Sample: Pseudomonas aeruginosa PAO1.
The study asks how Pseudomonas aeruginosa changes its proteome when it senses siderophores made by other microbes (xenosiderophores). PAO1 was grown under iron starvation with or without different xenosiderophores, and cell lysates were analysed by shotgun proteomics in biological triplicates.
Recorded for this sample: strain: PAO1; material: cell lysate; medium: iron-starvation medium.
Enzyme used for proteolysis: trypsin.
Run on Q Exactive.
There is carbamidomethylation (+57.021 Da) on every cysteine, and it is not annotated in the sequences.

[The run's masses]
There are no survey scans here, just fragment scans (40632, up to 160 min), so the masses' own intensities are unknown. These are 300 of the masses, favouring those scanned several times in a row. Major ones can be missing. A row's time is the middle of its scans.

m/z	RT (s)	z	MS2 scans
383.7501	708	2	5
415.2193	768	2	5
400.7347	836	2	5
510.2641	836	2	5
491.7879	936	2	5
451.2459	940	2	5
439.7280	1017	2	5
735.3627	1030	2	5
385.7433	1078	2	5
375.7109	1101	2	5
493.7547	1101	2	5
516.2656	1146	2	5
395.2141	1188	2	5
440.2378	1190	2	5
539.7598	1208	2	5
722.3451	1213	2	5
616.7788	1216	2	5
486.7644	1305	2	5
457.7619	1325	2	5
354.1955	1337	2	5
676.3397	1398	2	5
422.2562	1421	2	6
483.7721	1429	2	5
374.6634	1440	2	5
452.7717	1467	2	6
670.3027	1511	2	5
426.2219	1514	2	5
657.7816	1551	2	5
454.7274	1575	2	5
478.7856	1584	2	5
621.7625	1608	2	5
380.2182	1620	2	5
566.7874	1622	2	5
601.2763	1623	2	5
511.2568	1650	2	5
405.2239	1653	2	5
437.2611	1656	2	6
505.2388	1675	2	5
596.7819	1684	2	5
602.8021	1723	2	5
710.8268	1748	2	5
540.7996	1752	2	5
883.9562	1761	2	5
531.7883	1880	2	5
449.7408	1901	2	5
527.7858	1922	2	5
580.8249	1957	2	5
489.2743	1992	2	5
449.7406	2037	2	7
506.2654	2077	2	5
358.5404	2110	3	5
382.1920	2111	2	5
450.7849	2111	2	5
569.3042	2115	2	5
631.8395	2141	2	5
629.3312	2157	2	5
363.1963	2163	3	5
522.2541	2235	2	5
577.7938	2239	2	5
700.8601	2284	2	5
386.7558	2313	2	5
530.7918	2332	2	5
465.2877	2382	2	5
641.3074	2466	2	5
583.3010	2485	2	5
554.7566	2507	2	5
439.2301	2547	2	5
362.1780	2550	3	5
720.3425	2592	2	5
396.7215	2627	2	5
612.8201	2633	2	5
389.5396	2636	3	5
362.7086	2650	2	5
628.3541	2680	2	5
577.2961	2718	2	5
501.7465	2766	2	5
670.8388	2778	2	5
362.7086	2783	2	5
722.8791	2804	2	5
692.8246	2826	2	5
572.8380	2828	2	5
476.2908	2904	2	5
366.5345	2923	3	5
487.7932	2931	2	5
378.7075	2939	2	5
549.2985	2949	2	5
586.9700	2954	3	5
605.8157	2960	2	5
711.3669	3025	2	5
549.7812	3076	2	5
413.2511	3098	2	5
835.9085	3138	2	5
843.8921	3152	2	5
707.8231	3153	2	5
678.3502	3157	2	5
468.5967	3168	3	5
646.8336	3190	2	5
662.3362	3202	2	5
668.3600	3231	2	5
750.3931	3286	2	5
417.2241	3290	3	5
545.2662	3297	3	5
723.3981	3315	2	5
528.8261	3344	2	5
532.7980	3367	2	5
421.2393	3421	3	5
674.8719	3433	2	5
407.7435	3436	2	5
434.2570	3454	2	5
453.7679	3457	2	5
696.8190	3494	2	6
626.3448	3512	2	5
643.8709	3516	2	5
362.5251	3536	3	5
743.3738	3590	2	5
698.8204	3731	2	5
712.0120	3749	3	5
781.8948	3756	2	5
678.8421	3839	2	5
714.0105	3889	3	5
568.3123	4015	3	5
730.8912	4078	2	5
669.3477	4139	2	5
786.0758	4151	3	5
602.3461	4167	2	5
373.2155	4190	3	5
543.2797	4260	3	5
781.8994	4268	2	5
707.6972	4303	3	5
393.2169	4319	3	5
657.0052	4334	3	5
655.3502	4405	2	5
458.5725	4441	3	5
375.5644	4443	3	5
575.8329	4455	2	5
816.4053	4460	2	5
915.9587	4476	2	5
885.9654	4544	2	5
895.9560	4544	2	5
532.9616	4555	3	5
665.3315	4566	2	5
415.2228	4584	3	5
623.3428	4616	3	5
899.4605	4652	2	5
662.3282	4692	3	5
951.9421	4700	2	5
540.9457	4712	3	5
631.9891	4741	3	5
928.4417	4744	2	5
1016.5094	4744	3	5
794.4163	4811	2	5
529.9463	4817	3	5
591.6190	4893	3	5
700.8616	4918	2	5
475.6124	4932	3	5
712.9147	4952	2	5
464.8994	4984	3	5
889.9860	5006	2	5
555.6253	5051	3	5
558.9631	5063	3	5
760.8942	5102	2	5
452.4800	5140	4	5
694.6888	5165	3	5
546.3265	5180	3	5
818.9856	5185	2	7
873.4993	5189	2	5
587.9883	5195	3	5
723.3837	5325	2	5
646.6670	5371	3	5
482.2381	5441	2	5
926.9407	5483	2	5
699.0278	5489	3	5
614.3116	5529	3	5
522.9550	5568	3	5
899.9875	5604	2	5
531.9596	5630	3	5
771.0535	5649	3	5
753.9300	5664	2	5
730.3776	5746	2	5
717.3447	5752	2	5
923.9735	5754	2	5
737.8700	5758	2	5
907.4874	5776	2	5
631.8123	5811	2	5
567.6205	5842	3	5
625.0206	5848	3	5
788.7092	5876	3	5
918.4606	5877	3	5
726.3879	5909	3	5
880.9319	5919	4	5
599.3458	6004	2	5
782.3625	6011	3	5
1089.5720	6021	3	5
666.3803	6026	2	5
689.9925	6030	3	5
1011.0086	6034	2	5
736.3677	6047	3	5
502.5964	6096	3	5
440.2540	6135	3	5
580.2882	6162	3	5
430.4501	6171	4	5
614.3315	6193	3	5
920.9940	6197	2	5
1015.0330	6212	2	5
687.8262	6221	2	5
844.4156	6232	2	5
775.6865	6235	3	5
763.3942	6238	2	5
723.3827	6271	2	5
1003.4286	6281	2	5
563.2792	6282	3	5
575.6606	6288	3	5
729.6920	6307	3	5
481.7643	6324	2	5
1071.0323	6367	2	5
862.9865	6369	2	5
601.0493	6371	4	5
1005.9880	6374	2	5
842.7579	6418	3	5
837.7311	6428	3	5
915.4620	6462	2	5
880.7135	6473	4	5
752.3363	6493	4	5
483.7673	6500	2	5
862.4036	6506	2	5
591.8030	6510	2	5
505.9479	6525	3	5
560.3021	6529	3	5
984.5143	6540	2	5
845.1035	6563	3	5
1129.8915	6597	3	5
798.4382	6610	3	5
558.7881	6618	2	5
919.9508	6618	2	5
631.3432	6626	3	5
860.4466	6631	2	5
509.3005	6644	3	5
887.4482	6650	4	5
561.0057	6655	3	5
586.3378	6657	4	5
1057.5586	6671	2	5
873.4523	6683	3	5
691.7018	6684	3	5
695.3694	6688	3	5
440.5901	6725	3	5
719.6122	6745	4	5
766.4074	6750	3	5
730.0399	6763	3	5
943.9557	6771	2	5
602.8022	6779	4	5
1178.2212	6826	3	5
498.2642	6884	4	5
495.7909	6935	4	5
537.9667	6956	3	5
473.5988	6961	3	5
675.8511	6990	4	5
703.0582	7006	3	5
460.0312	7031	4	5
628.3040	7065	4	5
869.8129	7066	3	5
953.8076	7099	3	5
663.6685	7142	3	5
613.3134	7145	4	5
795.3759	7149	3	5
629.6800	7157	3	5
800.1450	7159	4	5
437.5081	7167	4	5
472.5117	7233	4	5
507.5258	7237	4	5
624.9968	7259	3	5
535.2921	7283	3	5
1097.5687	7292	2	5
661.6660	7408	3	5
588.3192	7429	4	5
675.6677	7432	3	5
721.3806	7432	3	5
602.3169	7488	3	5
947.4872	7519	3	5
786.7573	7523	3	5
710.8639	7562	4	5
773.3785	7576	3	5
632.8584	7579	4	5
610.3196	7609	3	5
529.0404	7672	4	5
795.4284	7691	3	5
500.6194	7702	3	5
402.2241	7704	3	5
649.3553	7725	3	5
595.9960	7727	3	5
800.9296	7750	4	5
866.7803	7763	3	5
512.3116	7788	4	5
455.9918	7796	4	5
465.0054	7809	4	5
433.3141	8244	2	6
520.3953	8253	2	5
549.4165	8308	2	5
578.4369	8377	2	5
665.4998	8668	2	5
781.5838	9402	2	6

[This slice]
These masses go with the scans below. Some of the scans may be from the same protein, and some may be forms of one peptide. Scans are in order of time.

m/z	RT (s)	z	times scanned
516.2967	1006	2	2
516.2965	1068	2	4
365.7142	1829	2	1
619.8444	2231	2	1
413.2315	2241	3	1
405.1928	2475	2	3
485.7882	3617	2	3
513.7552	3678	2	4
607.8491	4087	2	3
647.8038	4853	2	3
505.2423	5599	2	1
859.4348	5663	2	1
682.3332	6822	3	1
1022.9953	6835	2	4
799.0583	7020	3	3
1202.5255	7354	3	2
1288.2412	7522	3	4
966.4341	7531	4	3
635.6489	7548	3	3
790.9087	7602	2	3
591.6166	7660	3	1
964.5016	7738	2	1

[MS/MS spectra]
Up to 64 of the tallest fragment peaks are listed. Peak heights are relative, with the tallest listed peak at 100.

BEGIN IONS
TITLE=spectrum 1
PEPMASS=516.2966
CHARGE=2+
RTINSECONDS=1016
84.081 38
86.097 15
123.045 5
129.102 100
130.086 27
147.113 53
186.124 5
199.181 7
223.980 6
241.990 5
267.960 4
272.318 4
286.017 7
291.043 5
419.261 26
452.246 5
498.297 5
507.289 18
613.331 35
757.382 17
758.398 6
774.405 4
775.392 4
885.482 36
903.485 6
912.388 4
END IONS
Interpreted peaks:
147.11: y1
419.26: y4
613.33: b5
757.38: b7
885.48: b8
129.10: y1-18
130.09: y1-17
199.18: a2
507.29: precursor-18^2
186.12: internal GK
84.08: immonium K-17
86.10: immonium L/I
Best match: IIRDDSGKK
How sure: confident, 98%

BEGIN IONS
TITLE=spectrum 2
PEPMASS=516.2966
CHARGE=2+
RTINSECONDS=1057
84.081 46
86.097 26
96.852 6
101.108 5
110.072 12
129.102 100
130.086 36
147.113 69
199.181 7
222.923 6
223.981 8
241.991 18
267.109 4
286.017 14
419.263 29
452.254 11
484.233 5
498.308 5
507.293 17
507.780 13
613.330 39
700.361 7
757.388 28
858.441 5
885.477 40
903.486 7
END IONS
The same precursor as scan 1. Shared peaks include that scan's b5, b7, b8, y1 and y4.
Interpreted peaks:
147.11: y1
419.26: y4
498.31: b4
613.33: b5
700.36: b6
757.39: b7
885.48: b8
129.10: y1-18
130.09: y1-17
199.18: a2
507.29: precursor-18^2
507.78: precursor-17^2
84.08: immonium K-17
86.10: immonium L/I
101.11: immonium K
Best match: IIRDDSGKK
How sure: confident, 99%

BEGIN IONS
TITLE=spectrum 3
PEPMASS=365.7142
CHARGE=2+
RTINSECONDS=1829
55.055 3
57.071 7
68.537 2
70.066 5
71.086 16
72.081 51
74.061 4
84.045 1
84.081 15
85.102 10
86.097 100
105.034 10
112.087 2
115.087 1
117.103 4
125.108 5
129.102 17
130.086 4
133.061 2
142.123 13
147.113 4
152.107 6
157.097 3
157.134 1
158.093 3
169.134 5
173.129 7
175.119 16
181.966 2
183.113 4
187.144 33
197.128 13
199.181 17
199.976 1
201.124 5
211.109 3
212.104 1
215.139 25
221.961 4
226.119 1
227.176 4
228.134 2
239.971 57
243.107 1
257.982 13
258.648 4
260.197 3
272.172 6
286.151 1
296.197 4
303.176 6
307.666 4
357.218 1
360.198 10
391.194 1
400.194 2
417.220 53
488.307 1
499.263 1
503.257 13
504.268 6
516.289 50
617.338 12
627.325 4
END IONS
Interpreted peaks:
175.12: y1
303.18: y3
360.20: y4
417.22: y5
516.29: y6
258.65: y6^2
617.34: y7
215.14: b2
158.09: y1-17
286.15: y3-17
400.19: y5-17
499.26: y6-17
197.13: b2-18
296.20: b3-18
187.14: a2
129.10: internal VG-28
157.10: internal VG
173.13: internal TV-28
183.11: internal TV-18
201.12: internal TV
243.11: internal GGGA
72.08: immonium V
74.06: immonium T
86.10: immonium L/I
112.09: immonium R-17
Best match: LTVGGGAR
How sure: fairly confident, 95%

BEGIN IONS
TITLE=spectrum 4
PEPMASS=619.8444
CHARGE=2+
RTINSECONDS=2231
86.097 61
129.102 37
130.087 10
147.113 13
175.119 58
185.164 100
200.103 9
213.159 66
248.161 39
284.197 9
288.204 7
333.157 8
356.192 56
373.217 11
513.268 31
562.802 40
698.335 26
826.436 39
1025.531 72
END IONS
Interpreted peaks:
147.11: y1
248.16: y2
698.34: y6
826.44: y7
1025.53: y9
513.27: y9^2
562.80: y10^2
213.16: b2
284.20: b3
129.10: y1-18
130.09: y1-17
185.16: a2
200.10: internal AQ
86.10: immonium L/I
Best match: IVAQKYTGETK via the M+1 peak
How sure: confident, 99%

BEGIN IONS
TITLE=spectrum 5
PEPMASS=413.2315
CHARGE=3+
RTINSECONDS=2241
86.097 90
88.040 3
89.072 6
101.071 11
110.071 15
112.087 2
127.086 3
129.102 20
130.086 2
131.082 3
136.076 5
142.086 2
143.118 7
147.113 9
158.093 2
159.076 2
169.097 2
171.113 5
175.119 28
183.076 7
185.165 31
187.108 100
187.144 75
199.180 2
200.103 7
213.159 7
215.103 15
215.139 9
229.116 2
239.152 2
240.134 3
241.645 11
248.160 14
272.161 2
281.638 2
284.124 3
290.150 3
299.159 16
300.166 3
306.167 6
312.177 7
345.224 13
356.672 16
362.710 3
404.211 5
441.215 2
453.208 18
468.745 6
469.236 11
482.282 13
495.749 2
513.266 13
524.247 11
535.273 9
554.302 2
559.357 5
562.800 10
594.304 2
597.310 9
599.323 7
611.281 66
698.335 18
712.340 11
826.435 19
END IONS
Interpreted peaks:
147.11: y1
248.16: y2
535.27: y5
698.34: y6
826.44: y7
513.27: y9^2
562.80: y10^2
213.16: b2
129.10: y1-18
130.09: y1-17
468.75: y8-18^2
469.24: y8-17^2
185.17: a2
86.10: immonium L/I
101.07: immonium Q
136.08: immonium Y
Best match: IVAQKYTGETK
How sure: confident, 99%

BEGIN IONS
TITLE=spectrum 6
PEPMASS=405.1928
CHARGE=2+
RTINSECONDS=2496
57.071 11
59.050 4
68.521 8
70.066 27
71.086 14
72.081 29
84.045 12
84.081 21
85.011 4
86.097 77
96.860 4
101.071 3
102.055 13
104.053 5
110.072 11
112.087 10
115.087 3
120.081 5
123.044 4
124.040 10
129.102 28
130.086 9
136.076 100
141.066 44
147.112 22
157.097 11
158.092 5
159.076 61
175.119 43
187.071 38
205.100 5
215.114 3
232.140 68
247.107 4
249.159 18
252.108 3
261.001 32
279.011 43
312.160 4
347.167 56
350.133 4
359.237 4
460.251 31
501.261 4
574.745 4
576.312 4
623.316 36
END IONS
Interpreted peaks:
175.12: y1
232.14: y2
347.17: y3
460.25: y4
623.32: y5
312.16: y5^2
187.07: b2
350.13: b3
158.09: y1-17
215.11: y2-17
159.08: a2
84.05: immonium E-18
86.10: immonium L/I
102.06: immonium E
112.09: immonium R-17
136.08: immonium Y
Best match: GEYLDGR
How sure: confident, 99%

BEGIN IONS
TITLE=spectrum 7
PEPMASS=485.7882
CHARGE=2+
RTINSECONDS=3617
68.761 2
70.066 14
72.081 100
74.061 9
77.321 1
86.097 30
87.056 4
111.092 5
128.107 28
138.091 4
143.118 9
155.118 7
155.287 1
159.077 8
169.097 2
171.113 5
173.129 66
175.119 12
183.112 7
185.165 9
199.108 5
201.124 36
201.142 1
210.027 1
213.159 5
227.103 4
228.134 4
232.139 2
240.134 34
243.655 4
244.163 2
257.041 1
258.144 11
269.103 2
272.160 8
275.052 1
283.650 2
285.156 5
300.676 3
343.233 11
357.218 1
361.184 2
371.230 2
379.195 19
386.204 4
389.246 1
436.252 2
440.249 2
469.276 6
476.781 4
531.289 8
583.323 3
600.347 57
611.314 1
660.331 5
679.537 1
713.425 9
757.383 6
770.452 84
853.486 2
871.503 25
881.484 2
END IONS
Interpreted peaks:
175.12: y1
389.25: y3
243.66: y4^2
600.35: y5
300.68: y5^2
713.43: y6
357.22: y6^2
770.45: y7
871.50: y8
436.25: y8^2
201.12: b2
258.14: b3
371.23: b4
469.28: y4-17
583.32: y5-17
853.49: y8-18
183.11: b2-18
240.13: b3-18
173.13: a2
343.23: a4
476.78: precursor-18^2
143.12: internal GL-28
159.08: internal TG
171.11: internal GL
199.11: internal PT
228.13: internal LN
272.16: internal TGL
285.16: internal GLN
386.20: internal TGLN
70.07: immonium P
72.08: immonium V
74.06: immonium T
86.10: immonium L/I
87.06: immonium N
Best match: VTGLNPTIR
How sure: confident, 99%
Looks chimeric with: LVPEGIEGR (2+), giving b2 213.16, y2 232.14, y3 361.18, y5 531.29, y6 660.33, y7 757.38

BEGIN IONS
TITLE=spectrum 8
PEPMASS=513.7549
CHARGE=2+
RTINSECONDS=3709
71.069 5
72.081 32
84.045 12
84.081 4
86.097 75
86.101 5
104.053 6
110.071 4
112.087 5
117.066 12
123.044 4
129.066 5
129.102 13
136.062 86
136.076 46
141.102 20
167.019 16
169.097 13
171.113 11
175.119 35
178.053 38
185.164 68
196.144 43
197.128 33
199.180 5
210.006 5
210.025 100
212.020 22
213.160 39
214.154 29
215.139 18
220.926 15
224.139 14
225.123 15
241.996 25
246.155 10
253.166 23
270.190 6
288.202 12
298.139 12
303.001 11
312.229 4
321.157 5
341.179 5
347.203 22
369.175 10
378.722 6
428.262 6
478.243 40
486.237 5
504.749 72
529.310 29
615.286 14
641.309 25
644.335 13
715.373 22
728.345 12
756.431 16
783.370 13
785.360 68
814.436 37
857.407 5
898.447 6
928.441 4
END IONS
Interpreted peaks:
175.12: y1
246.16: y2
347.20: y3
478.24: y4
641.31: y5
321.16: y5^2
728.35: y6
785.36: y7
898.45: y8
224.14: b2-18
225.12: b2-17
369.18: b4-17
214.15: a2
504.75: precursor-18^2
84.05: immonium Q-17
86.10: immonium L/I
104.05: immonium M
112.09: immonium R-17
136.08: immonium Y
Best match: QLGSYMTAR
How sure: confident, 99%

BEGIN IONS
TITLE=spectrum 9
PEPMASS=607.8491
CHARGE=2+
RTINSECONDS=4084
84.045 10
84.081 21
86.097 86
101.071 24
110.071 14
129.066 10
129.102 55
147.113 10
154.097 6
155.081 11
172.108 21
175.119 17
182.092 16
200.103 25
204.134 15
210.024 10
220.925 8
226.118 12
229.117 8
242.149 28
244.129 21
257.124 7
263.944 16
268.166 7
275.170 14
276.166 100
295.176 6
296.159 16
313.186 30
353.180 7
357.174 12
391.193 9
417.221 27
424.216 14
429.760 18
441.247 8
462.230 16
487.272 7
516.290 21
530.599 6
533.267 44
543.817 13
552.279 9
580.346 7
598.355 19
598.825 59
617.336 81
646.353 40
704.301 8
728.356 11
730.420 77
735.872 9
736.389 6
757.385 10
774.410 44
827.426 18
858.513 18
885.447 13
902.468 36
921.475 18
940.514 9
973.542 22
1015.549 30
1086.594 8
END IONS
Relative to scan 3, the neutral mass is about 484.27 Da heavier. Recurring here: scan 3's y1, y5, y6 and y7.
Interpreted peaks:
175.12: y1
417.22: y5
516.29: y6
617.34: y7
730.42: y8
858.51: y9
429.76: y9^2
973.54: y10
487.27: y10^2
543.82: y11^2
129.07: b2
242.15: b3
357.17: b4
598.36: b6
580.35: b6-18
101.07: a2
84.08: immonium K-17
86.10: immonium L/I
Best match: GALDKLTVGGGAR
How sure: confident, 99%

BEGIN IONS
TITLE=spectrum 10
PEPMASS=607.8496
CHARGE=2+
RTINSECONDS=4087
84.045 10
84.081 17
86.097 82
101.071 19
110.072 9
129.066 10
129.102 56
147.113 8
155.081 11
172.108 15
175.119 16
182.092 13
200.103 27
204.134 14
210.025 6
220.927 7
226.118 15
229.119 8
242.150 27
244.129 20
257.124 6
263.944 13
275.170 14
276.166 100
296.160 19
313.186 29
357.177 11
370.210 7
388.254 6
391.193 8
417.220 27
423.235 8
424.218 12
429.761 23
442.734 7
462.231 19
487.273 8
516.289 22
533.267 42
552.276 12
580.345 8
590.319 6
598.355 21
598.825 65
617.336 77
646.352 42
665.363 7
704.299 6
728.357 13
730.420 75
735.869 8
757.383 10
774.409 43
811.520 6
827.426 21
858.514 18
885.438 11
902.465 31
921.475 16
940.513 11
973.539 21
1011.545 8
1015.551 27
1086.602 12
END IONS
The same precursor as scan 9 and at about the same time. The peaks in common include scan 9's y5, y6, y7, y8, y9, y9^2, y10 and y10^2.
Interpreted peaks:
175.12: y1
417.22: y5
516.29: y6
617.34: y7
730.42: y8
858.51: y9
429.76: y9^2
973.54: y10
487.27: y10^2
129.07: b2
242.15: b3
357.18: b4
598.36: b6
580.35: b6-18
101.07: a2
84.08: immonium K-17
86.10: immonium L/I
Best match: GALDKLTVGGGAR
How sure: fairly confident, 90%

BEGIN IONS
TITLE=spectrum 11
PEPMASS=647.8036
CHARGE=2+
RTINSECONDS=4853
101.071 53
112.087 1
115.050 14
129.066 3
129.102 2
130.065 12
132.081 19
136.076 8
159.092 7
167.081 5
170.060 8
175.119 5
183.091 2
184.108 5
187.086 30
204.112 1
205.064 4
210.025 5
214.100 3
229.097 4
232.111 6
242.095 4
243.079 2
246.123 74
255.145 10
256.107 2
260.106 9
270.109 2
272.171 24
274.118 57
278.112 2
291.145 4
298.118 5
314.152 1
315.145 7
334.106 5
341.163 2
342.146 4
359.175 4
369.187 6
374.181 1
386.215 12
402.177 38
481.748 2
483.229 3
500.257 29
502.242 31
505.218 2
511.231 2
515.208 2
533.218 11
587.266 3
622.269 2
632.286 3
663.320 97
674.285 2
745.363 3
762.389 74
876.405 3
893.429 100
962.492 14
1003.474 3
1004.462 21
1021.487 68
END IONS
Interpreted peaks:
175.12: y1
272.17: y2
386.22: y3
500.26: y4
663.32: y5
762.39: y6
893.43: y7
1021.49: y8
274.12: b2
402.18: b3
533.22: b4
632.29: b5
255.15: y2-17
369.19: y3-17
483.23: y4-17
745.36: y6-17
876.41: y7-17
1004.46: y8-17
256.11: b2-18
515.21: b4-18
246.12: a2
374.18: a3
505.22: a4
232.11: internal QM-28
260.11: internal QM
278.11: internal YN
315.15: internal WQ
359.18: internal QMV
101.07: immonium Q
112.09: immonium R-17
136.08: immonium Y
159.09: immonium W
Best match: SWQMVYNNPR
How sure: confident, 99%

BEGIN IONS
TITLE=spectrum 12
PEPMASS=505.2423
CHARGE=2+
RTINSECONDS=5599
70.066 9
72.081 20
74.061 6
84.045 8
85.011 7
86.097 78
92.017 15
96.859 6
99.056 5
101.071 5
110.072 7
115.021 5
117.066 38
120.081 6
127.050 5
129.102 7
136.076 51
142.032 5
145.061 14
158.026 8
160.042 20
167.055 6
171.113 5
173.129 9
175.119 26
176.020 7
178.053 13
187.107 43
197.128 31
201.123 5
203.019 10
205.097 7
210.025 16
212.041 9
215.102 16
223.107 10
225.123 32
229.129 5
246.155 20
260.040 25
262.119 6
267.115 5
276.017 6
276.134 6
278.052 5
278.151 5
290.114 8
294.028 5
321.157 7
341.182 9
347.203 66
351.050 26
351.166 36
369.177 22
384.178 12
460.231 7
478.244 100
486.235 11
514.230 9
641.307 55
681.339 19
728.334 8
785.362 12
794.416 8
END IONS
Relative to scan 8, this peptide measures about 17.03 Da lighter. Shared peaks include that scan's y1, y2, y3, y4, y5, y5^2, y6 and y7.
Interpreted peaks:
175.12: y1
246.16: y2
347.20: y3
478.24: y4
641.31: y5
321.16: y5^2
728.33: y6
785.36: y7
225.12: b2
369.18: b4
229.13: y2-17
460.23: y4-18
384.18: y7-18^2
351.17: b4-18
514.23: b5-18
84.05: a1
197.13: a2
341.18: a4
117.07: internal GS-28
127.05: internal GS-18
145.06: internal GS
171.11: internal LG
74.06: immonium T
86.10: immonium L/I
101.07: immonium Q
136.08: immonium Y
Best match: [Gln->pyro-Glu]-QLGSYMTAR
How sure: confident, 99%

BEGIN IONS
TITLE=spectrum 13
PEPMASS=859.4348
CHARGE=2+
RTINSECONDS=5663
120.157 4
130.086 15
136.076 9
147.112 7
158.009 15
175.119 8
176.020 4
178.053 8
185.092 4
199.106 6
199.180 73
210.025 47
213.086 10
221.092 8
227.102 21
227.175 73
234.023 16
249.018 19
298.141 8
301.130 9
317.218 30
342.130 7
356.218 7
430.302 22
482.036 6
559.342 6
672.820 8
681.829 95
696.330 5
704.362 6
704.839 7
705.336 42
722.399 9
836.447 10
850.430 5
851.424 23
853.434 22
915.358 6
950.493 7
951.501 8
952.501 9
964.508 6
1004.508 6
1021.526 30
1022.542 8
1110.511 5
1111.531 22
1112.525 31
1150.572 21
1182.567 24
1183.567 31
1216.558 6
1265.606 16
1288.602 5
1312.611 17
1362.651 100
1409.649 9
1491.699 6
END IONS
Interpreted peaks:
147.11: y1
317.22: y3
430.30: y4
559.34: y5
836.45: y7
964.51: y8
1021.53: y9
1150.57: y10
1265.61: y11
1362.65: y12
681.83: y12^2
1491.70: y13
227.18: b2
356.22: b3
130.09: y1-17
1004.51: y9-17
672.82: y12-18^2
199.18: a2
850.43: precursor-18^2
185.09: internal PD-28
199.11: internal EP-28
213.09: internal PD
227.10: internal EP
342.13: internal EPD
136.08: immonium Y
Best match: LLEPDEGQNYEIGIK
How sure: confident, 99%

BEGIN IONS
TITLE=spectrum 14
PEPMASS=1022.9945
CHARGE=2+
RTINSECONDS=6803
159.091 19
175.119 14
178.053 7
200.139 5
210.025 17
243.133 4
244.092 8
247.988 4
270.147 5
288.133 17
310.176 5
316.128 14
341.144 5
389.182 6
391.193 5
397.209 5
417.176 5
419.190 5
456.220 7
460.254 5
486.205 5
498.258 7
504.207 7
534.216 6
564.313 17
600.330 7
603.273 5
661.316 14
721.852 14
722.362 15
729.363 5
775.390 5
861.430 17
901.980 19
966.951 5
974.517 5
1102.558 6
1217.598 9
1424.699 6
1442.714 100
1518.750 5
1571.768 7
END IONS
Interpreted peaks:
310.18: y2
397.21: y3
498.26: y4
661.32: y5
861.43: y7
974.52: y8
1102.56: y9
1217.60: y10
1442.71: y12
721.85: y12^2
1571.77: y13
603.27: b5
1424.70: y12-18
270.15: b3-18
456.22: b4-18
244.09: internal QD
288.13: internal TW
316.13: internal WE
341.14: internal PQD
417.18: internal TWE
504.21: internal STWE
159.09: immonium W
Best match: VSTWEPQDQLSLYTSYK
How sure: confident, 99%

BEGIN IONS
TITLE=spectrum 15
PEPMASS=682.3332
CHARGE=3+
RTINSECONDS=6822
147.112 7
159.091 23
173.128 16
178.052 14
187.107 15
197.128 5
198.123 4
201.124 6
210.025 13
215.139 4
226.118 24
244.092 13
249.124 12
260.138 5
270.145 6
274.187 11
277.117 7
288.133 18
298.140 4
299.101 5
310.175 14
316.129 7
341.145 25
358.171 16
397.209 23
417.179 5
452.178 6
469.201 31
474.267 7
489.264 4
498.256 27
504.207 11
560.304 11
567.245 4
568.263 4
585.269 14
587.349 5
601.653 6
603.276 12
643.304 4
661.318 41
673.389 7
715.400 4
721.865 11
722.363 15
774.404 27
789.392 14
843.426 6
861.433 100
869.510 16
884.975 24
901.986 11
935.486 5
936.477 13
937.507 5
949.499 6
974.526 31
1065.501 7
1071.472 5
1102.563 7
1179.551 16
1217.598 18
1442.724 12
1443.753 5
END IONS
Same neutral mass as scan 14, in a different charge state and at about the same time. The peaks in common include scan 14's y4, y5, y7, y8, y9, y10, y12 and y12^2.
Interpreted peaks:
147.11: y1
310.18: y2
397.21: y3
498.26: y4
661.32: y5
774.40: y6
861.43: y7
974.53: y8
1102.56: y9
1217.60: y10
1442.72: y12
721.87: y12^2
187.11: b2
603.28: b5
1071.47: b9
643.30: y5-18
843.43: y7-18
270.15: b3-18
585.27: b5-18
173.13: internal LS-28
198.12: internal PQ-28
201.12: internal LS
226.12: internal PQ
244.09: internal QD
260.14: internal TW-28
288.13: internal TW
316.13: internal WE
341.15: internal PQD
417.18: internal TWE
469.20: internal PQDQ
504.21: internal STWE
159.09: immonium W
722.36: y12^2 isotope
Best match: VSTWEPQDQLSLYTSYK
How sure: confident, 99%

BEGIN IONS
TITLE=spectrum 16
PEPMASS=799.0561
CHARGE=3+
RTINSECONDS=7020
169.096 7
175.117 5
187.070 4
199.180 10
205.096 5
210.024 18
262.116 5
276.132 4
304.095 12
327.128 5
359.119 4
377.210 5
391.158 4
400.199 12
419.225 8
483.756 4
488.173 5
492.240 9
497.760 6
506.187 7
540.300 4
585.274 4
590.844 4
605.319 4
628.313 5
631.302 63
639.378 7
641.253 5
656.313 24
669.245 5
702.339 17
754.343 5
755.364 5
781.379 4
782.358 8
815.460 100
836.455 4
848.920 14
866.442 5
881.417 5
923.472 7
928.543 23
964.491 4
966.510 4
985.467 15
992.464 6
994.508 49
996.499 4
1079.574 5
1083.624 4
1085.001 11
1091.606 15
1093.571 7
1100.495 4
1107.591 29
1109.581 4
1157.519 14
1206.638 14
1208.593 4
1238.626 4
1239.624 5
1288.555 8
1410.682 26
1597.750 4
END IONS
Interpreted peaks:
419.23: y4
631.30: y6
702.34: y7
400.20: y8^2
985.47: y9
1100.50: y10
1157.52: y11
1288.56: y12
585.27: b5
656.31: b6
866.44: b8
923.47: b9
994.51: b10
497.76: b10^2
1107.59: b11
1238.63: b12
1410.68: b14
781.38: y8-18
782.36: y8-17
628.31: a6
966.51: a10
169.10: internal AP
304.10: internal MGD
327.13: internal PDN
1239.62: b12 isotope
Best match: INGYHAPLGAIMGDWPAPDNSAK
How sure: confident, 99%

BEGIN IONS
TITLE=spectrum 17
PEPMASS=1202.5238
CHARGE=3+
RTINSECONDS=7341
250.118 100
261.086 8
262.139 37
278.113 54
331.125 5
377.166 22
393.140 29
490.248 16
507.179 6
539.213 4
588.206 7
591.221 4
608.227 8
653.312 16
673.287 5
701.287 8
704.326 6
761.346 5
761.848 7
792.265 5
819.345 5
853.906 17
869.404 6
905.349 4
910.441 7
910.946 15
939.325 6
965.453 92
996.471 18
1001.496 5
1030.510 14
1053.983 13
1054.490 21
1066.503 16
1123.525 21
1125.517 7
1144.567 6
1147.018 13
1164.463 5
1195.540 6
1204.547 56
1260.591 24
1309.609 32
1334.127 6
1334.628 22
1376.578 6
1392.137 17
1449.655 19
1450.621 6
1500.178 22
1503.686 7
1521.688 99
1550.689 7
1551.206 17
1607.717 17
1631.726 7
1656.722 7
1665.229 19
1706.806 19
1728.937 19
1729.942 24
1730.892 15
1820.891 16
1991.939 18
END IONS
Interpreted peaks:
262.14: y2
377.17: y3
490.25: y4
653.31: y5
965.45: y8
1066.50: y9
1123.53: y10
1309.61: y11
1521.69: y13
761.35: y13^2
1706.81: y15
853.91: y15^2
910.44: y16^2
1991.94: y18
996.47: y18^2
1053.98: y19^2
1147.02: y20^2
1260.59: y22^2
1334.13: y23^2
278.11: b2
393.14: b3
507.18: b4
608.23: b5
939.33: b8
1503.69: y13-18
1195.54: y21-17^2
261.09: b2-17
250.12: a2
331.13: internal DNT
704.33: internal PSQYID
761.85: y13^2 isotope
1054.49: y19^2 isotope
Best match: NYDNTTDDFINWDGDIGKPDWGTPSQYIDDK
How sure: confident, 99%

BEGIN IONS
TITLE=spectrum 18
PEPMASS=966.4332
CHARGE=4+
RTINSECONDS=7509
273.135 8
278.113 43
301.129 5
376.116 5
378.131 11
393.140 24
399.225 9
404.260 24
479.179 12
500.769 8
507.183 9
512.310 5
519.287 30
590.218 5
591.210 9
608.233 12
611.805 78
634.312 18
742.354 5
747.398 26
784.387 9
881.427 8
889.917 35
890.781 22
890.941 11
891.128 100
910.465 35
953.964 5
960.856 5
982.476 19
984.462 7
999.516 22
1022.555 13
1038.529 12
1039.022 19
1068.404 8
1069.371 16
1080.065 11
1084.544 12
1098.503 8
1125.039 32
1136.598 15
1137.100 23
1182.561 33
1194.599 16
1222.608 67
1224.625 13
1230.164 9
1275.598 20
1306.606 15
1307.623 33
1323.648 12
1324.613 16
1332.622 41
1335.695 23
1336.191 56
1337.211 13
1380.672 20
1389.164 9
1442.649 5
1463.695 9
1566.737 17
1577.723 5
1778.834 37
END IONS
Compared with scan 17, this peptide measures about 257.15 Da heavier. The peaks in common include scan 17's b2, b3, b4 and b5. Shifted by that mass: scan 17's y2 to 519.29 (y4 here), y3 to 634.31 (y5 here), y4 to 747.40 (y6 here), y5 to 910.47 (y7 here), y8 to 1222.61 (y10 here).
Interpreted peaks:
404.26: y3
519.29: y4
634.31: y5
747.40: y6
910.47: y7
1038.53: y8
1222.61: y10
611.81: y10^2
1323.65: y11
1380.67: y12
1566.74: y13
1778.83: y15
889.92: y15^2
953.96: y16^2
982.48: y17^2
1039.02: y18^2
1125.04: y20^2
1182.56: y21^2
1275.60: y22^2
1332.62: y23^2
1389.16: y24^2
1577.72: y27^2
278.11: b2
393.14: b3
507.18: b4
608.23: b5
1306.61: y11-17
376.12: b3-17
590.22: b5-18
591.21: b5-17
1068.40: b9-18
1069.37: b9-17
273.14: internal NW-28
301.13: internal NW
378.13: internal DDF
479.18: internal TDDF
Best match: NYDNTTDDFINWDGDIGKPDWGTPSQYIDDKTR
How sure: confident, 99%

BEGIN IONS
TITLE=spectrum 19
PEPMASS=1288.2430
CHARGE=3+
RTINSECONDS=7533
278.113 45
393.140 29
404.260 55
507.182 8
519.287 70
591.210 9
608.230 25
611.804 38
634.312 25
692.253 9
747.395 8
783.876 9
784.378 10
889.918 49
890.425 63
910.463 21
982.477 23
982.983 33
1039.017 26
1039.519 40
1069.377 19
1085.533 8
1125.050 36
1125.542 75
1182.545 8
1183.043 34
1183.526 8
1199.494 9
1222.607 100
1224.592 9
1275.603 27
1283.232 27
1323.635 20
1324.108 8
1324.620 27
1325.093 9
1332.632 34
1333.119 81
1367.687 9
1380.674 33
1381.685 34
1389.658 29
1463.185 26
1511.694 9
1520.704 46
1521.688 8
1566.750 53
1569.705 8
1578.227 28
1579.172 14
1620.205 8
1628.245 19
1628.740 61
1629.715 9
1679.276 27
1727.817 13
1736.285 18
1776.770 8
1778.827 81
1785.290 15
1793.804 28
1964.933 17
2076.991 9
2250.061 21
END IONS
Same neutral mass as scan 18, at another charge and at about the same time. Recurring here: that scan's y15, y15^2, y17^2, y18^2, y20^2, y21^2, y22^2 and y23^2.
Interpreted peaks:
404.26: y3
519.29: y4
634.31: y5
747.40: y6
910.46: y7
1125.54: y9
1222.61: y10
611.80: y10^2
1323.64: y11
1380.67: y12
1566.75: y13
783.88: y13^2
1778.83: y15
889.92: y15^2
982.48: y17^2
1039.02: y18^2
1125.05: y20^2
1182.55: y21^2
1275.60: y22^2
1332.63: y23^2
1628.25: y28^2
278.11: b2
393.14: b3
507.18: b4
608.23: b5
1199.49: b10
1324.11: y23-17^2
1511.69: y26-17^2
591.21: b5-17
692.25: b6-17
1069.38: b9-17
1785.29: b31-18^2
784.38: y13^2 isotope
890.43: y15^2 isotope
982.98: y17^2 isotope
1039.52: y18^2 isotope
1381.69: y12 isotope
1628.74: y28^2 isotope
Best match: NYDNTTDDFINWDGDIGKPDWGTPSQYIDDKTR
How sure: confident, 99%

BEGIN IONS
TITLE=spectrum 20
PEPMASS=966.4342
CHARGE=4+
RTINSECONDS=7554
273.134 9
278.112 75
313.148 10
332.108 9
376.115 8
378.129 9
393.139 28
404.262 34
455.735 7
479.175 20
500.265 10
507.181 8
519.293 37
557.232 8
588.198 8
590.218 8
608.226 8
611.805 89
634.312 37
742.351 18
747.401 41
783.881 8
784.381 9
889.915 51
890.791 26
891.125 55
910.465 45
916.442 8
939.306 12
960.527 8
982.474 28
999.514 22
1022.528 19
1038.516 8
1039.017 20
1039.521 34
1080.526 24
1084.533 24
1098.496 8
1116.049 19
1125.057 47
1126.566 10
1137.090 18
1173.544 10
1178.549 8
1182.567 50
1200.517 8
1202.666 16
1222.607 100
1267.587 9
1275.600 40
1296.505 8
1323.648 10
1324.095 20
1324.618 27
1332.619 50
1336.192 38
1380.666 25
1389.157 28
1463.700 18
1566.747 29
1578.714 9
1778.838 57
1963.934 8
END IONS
Same neutral mass as scan 19, at another charge and at about the same time. The peaks in common include scan 19's y15, y15^2, y17^2, y18^2, y20^2, y21^2, y22^2 and y23^2.
Interpreted peaks:
404.26: y3
519.29: y4
634.31: y5
747.40: y6
910.47: y7
455.74: y7^2
1038.52: y8
1222.61: y10
611.81: y10^2
1323.65: y11
1380.67: y12
1566.75: y13
783.88: y13^2
1778.84: y15
889.92: y15^2
1963.93: y17
982.47: y17^2
1039.02: y18^2
1125.06: y20^2
1182.57: y21^2
1275.60: y22^2
1332.62: y23^2
1389.16: y24^2
278.11: b2
393.14: b3
507.18: b4
608.23: b5
1116.05: y20-18^2
1173.54: y21-18^2
1324.10: y23-17^2
376.12: b3-17
590.22: b5-18
1296.51: b11-17
313.15: internal PSQ
332.11: internal TDD
378.13: internal DDF
479.18: internal TDDF
557.23: internal PDWGT
784.38: y13^2 isotope
1039.52: y18^2 isotope
Best match: NYDNTTDDFINWDGDIGKPDWGTPSQYIDDKTR
How sure: confident, 99%

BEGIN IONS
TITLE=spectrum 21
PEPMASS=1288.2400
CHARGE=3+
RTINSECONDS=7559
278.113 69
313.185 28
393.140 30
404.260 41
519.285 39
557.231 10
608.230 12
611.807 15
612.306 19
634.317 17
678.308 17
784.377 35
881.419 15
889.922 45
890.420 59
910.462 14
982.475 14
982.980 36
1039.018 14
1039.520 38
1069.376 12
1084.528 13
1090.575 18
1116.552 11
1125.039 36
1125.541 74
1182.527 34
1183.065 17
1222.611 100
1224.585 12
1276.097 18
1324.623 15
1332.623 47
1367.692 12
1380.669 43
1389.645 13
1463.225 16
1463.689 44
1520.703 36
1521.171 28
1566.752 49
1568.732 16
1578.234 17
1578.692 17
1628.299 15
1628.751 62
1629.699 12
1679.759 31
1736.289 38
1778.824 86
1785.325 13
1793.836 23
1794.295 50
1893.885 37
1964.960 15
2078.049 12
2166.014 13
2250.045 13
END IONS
The same neutral mass as scan 18, in a different charge state. Recurring here: scan 18's y12, y13, y15, y15^2, y17^2, y18^2, y20^2 and y23^2.
Interpreted peaks:
404.26: y3
519.29: y4
634.32: y5
910.46: y7
1125.54: y9
1222.61: y10
611.81: y10^2
1380.67: y12
1566.75: y13
1778.82: y15
889.92: y15^2
982.48: y17^2
1039.02: y18^2
1125.04: y20^2
1332.62: y23^2
278.11: b2
393.14: b3
608.23: b5
1794.30: b31^2
881.42: y15-17^2
1568.73: y27-18^2
1069.38: b9-17
557.23: internal PDWGT
612.31: y10^2 isotope
890.42: y15^2 isotope
Best match: NYDNTTDDFINWDGDIGKPDWGTPSQYIDDKTR
How sure: confident, 99%

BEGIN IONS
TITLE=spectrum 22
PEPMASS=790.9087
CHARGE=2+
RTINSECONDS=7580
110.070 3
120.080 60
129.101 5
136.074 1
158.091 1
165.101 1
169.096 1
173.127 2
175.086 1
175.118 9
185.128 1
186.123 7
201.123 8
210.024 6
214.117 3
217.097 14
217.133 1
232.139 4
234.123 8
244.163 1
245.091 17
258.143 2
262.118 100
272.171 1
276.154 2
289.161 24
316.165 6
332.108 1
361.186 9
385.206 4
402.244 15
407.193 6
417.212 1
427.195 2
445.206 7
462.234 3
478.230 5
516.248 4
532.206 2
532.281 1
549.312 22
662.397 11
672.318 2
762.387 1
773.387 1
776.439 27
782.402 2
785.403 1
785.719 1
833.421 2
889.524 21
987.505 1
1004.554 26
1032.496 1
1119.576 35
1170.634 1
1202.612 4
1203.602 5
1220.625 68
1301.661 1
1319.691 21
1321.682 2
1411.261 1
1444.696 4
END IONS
Interpreted peaks:
175.12: y1
232.14: y2
289.16: y3
402.24: y4
549.31: y5
662.40: y6
776.44: y7
889.52: y8
1004.55: y9
1119.58: y10
1220.63: y11
1319.69: y12
262.12: b2
361.19: b3
462.23: b4
1032.50: b9
158.09: y1-17
532.28: y5-17
1202.61: y11-18
1203.60: y11-17
245.09: b2-17
445.21: b4-17
234.12: a2
173.13: internal VT-28
186.12: internal NV-28
201.12: internal VT
214.12: internal NV
332.11: internal TDD
120.08: immonium F
Best match: FNVTDDLNLFLGGR
How sure: confident, 99%

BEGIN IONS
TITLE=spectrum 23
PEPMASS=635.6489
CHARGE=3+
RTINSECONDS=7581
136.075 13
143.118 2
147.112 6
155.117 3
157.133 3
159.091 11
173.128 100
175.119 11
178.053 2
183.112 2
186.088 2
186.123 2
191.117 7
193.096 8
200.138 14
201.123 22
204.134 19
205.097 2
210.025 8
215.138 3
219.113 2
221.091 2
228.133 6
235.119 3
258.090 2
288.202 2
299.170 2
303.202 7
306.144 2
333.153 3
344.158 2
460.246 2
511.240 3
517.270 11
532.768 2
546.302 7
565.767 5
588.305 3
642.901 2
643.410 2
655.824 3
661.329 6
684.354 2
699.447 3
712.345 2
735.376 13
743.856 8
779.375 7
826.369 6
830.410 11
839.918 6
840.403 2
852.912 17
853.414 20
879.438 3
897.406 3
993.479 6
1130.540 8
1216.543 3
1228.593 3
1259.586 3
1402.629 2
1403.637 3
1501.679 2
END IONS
Interpreted peaks:
147.11: y1
204.13: y2
303.20: y3
546.30: y5
661.33: y6
879.44: y8
993.48: y9
1130.54: y10
565.77: y10^2
1259.59: y11
743.86: y13^2
779.38: y14^2
852.91: y15^2
201.12: b2
186.12: y2-18
183.11: b2-18
173.13: a2
186.09: internal AN
191.12: internal FA-28
200.14: internal NL-28
219.11: internal FA
228.13: internal NL
299.17: internal ANL
333.15: internal FAN
159.09: immonium W
853.41: y15^2 isotope
Best match: TVFANLEHNFAN[Deamidated]GWVGK
How sure: confident, 99%

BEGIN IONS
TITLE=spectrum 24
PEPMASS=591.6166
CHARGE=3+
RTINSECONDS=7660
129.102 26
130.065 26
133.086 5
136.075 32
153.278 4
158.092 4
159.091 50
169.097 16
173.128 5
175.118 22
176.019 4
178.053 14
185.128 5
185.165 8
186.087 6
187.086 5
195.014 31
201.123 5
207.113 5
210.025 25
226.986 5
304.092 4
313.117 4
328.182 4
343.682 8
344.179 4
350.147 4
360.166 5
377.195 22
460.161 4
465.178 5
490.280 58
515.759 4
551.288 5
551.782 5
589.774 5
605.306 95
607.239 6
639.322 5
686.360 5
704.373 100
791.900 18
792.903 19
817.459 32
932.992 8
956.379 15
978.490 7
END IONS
Interpreted peaks:
175.12: y1
377.20: y3
490.28: y4
605.31: y5
704.37: y6
817.46: y7
607.24: b5
956.38: b7
158.09: y1-17
360.17: y3-17
686.36: y6-18
343.68: y6-18^2
344.18: y6-17^2
207.11: a2
350.15: internal YW
465.18: internal DYW
136.08: immonium Y
159.09: immonium W
Best match: FSQEDYWLVDLMAR
How sure: confident, 99%

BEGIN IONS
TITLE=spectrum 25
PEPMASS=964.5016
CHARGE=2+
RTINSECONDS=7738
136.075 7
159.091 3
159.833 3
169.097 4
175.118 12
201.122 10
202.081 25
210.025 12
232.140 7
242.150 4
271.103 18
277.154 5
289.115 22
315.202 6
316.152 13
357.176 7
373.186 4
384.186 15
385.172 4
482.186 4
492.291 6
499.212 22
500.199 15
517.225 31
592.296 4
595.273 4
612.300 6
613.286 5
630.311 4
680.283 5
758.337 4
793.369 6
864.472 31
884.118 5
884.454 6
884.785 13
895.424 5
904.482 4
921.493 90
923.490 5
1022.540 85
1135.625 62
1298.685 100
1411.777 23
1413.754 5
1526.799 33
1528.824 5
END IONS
Interpreted peaks:
175.12: y1
232.14: y2
492.29: y4
864.47: y7
921.49: y8
1022.54: y9
1135.63: y10
1298.69: y11
1411.78: y12
1526.80: y13
202.08: b2
289.12: b3
517.23: b5
630.31: b6
793.37: b7
271.10: b3-18
384.19: b4-18
385.17: b4-17
499.21: b5-18
500.20: b5-17
612.30: b6-18
613.29: b6-17
201.12: internal SL
277.15: internal IY
316.15: internal SLD
373.19: internal PFQ
136.08: immonium Y
Best match: SNSLDIYLTGPFQFLGR
How sure: confident, 99%

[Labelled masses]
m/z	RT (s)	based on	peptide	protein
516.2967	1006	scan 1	IIRDDSGKK	fpvA
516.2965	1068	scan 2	IIRDDSGKK	fpvA
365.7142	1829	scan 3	LTVGGGAR	fpvA
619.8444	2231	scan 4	IVAQKYTGETK via the M+1 peak	fpvA
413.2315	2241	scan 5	IVAQKYTGETK	fpvA
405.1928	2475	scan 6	GEYLDGR	fpvA
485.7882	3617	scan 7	VTGLNPTIR	fpvA
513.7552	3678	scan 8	QLGSYMTAR	fpvA
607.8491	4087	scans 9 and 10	GALDKLTVGGGAR	fpvA
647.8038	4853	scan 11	SWQMVYNNPR	fpvA
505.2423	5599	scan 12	[Gln->pyro-Glu]-QLGSYMTAR	fpvA
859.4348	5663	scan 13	LLEPDEGQNYEIGIK	fpvA
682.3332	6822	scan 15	VSTWEPQDQLSLYTSYK	fpvA
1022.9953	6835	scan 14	VSTWEPQDQLSLYTSYK	fpvA
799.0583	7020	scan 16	INGYHAPLGAIMGDWPAPDNSAK	fpvA
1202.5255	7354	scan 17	NYDNTTDDFINWDGDIGKPDWGTPSQYIDDK	fpvA
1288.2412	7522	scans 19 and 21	NYDNTTDDFINWDGDIGKPDWGTPSQYIDDKTR	fpvA
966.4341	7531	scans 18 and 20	NYDNTTDDFINWDGDIGKPDWGTPSQYIDDKTR	fpvA
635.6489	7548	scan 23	TVFANLEHNFAN[Deamidated]GWVGK	fpvA
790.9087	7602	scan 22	FNVTDDLNLFLGGR	fpvA
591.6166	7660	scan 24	FSQEDYWLVDLMAR	fpvA
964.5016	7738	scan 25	SNSLDIYLTGPFQFLGR	fpvA

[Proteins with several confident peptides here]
- Scans 1, 2, 3, 4, 5, 6, 7, 8, 9, 10, 11, 12, 13, 14, 15, 16, 17, 18, 19, 20, 21, 22, 23, 24 and 25: 17 peptides of Ferripyoverdine receptor (fpvA, P48632). These scans cover residues 397-413, 420-470, 495-550, 556-564, 607-628, 695-720, 723-735, 740-749 and 755-768 of its 815 residues.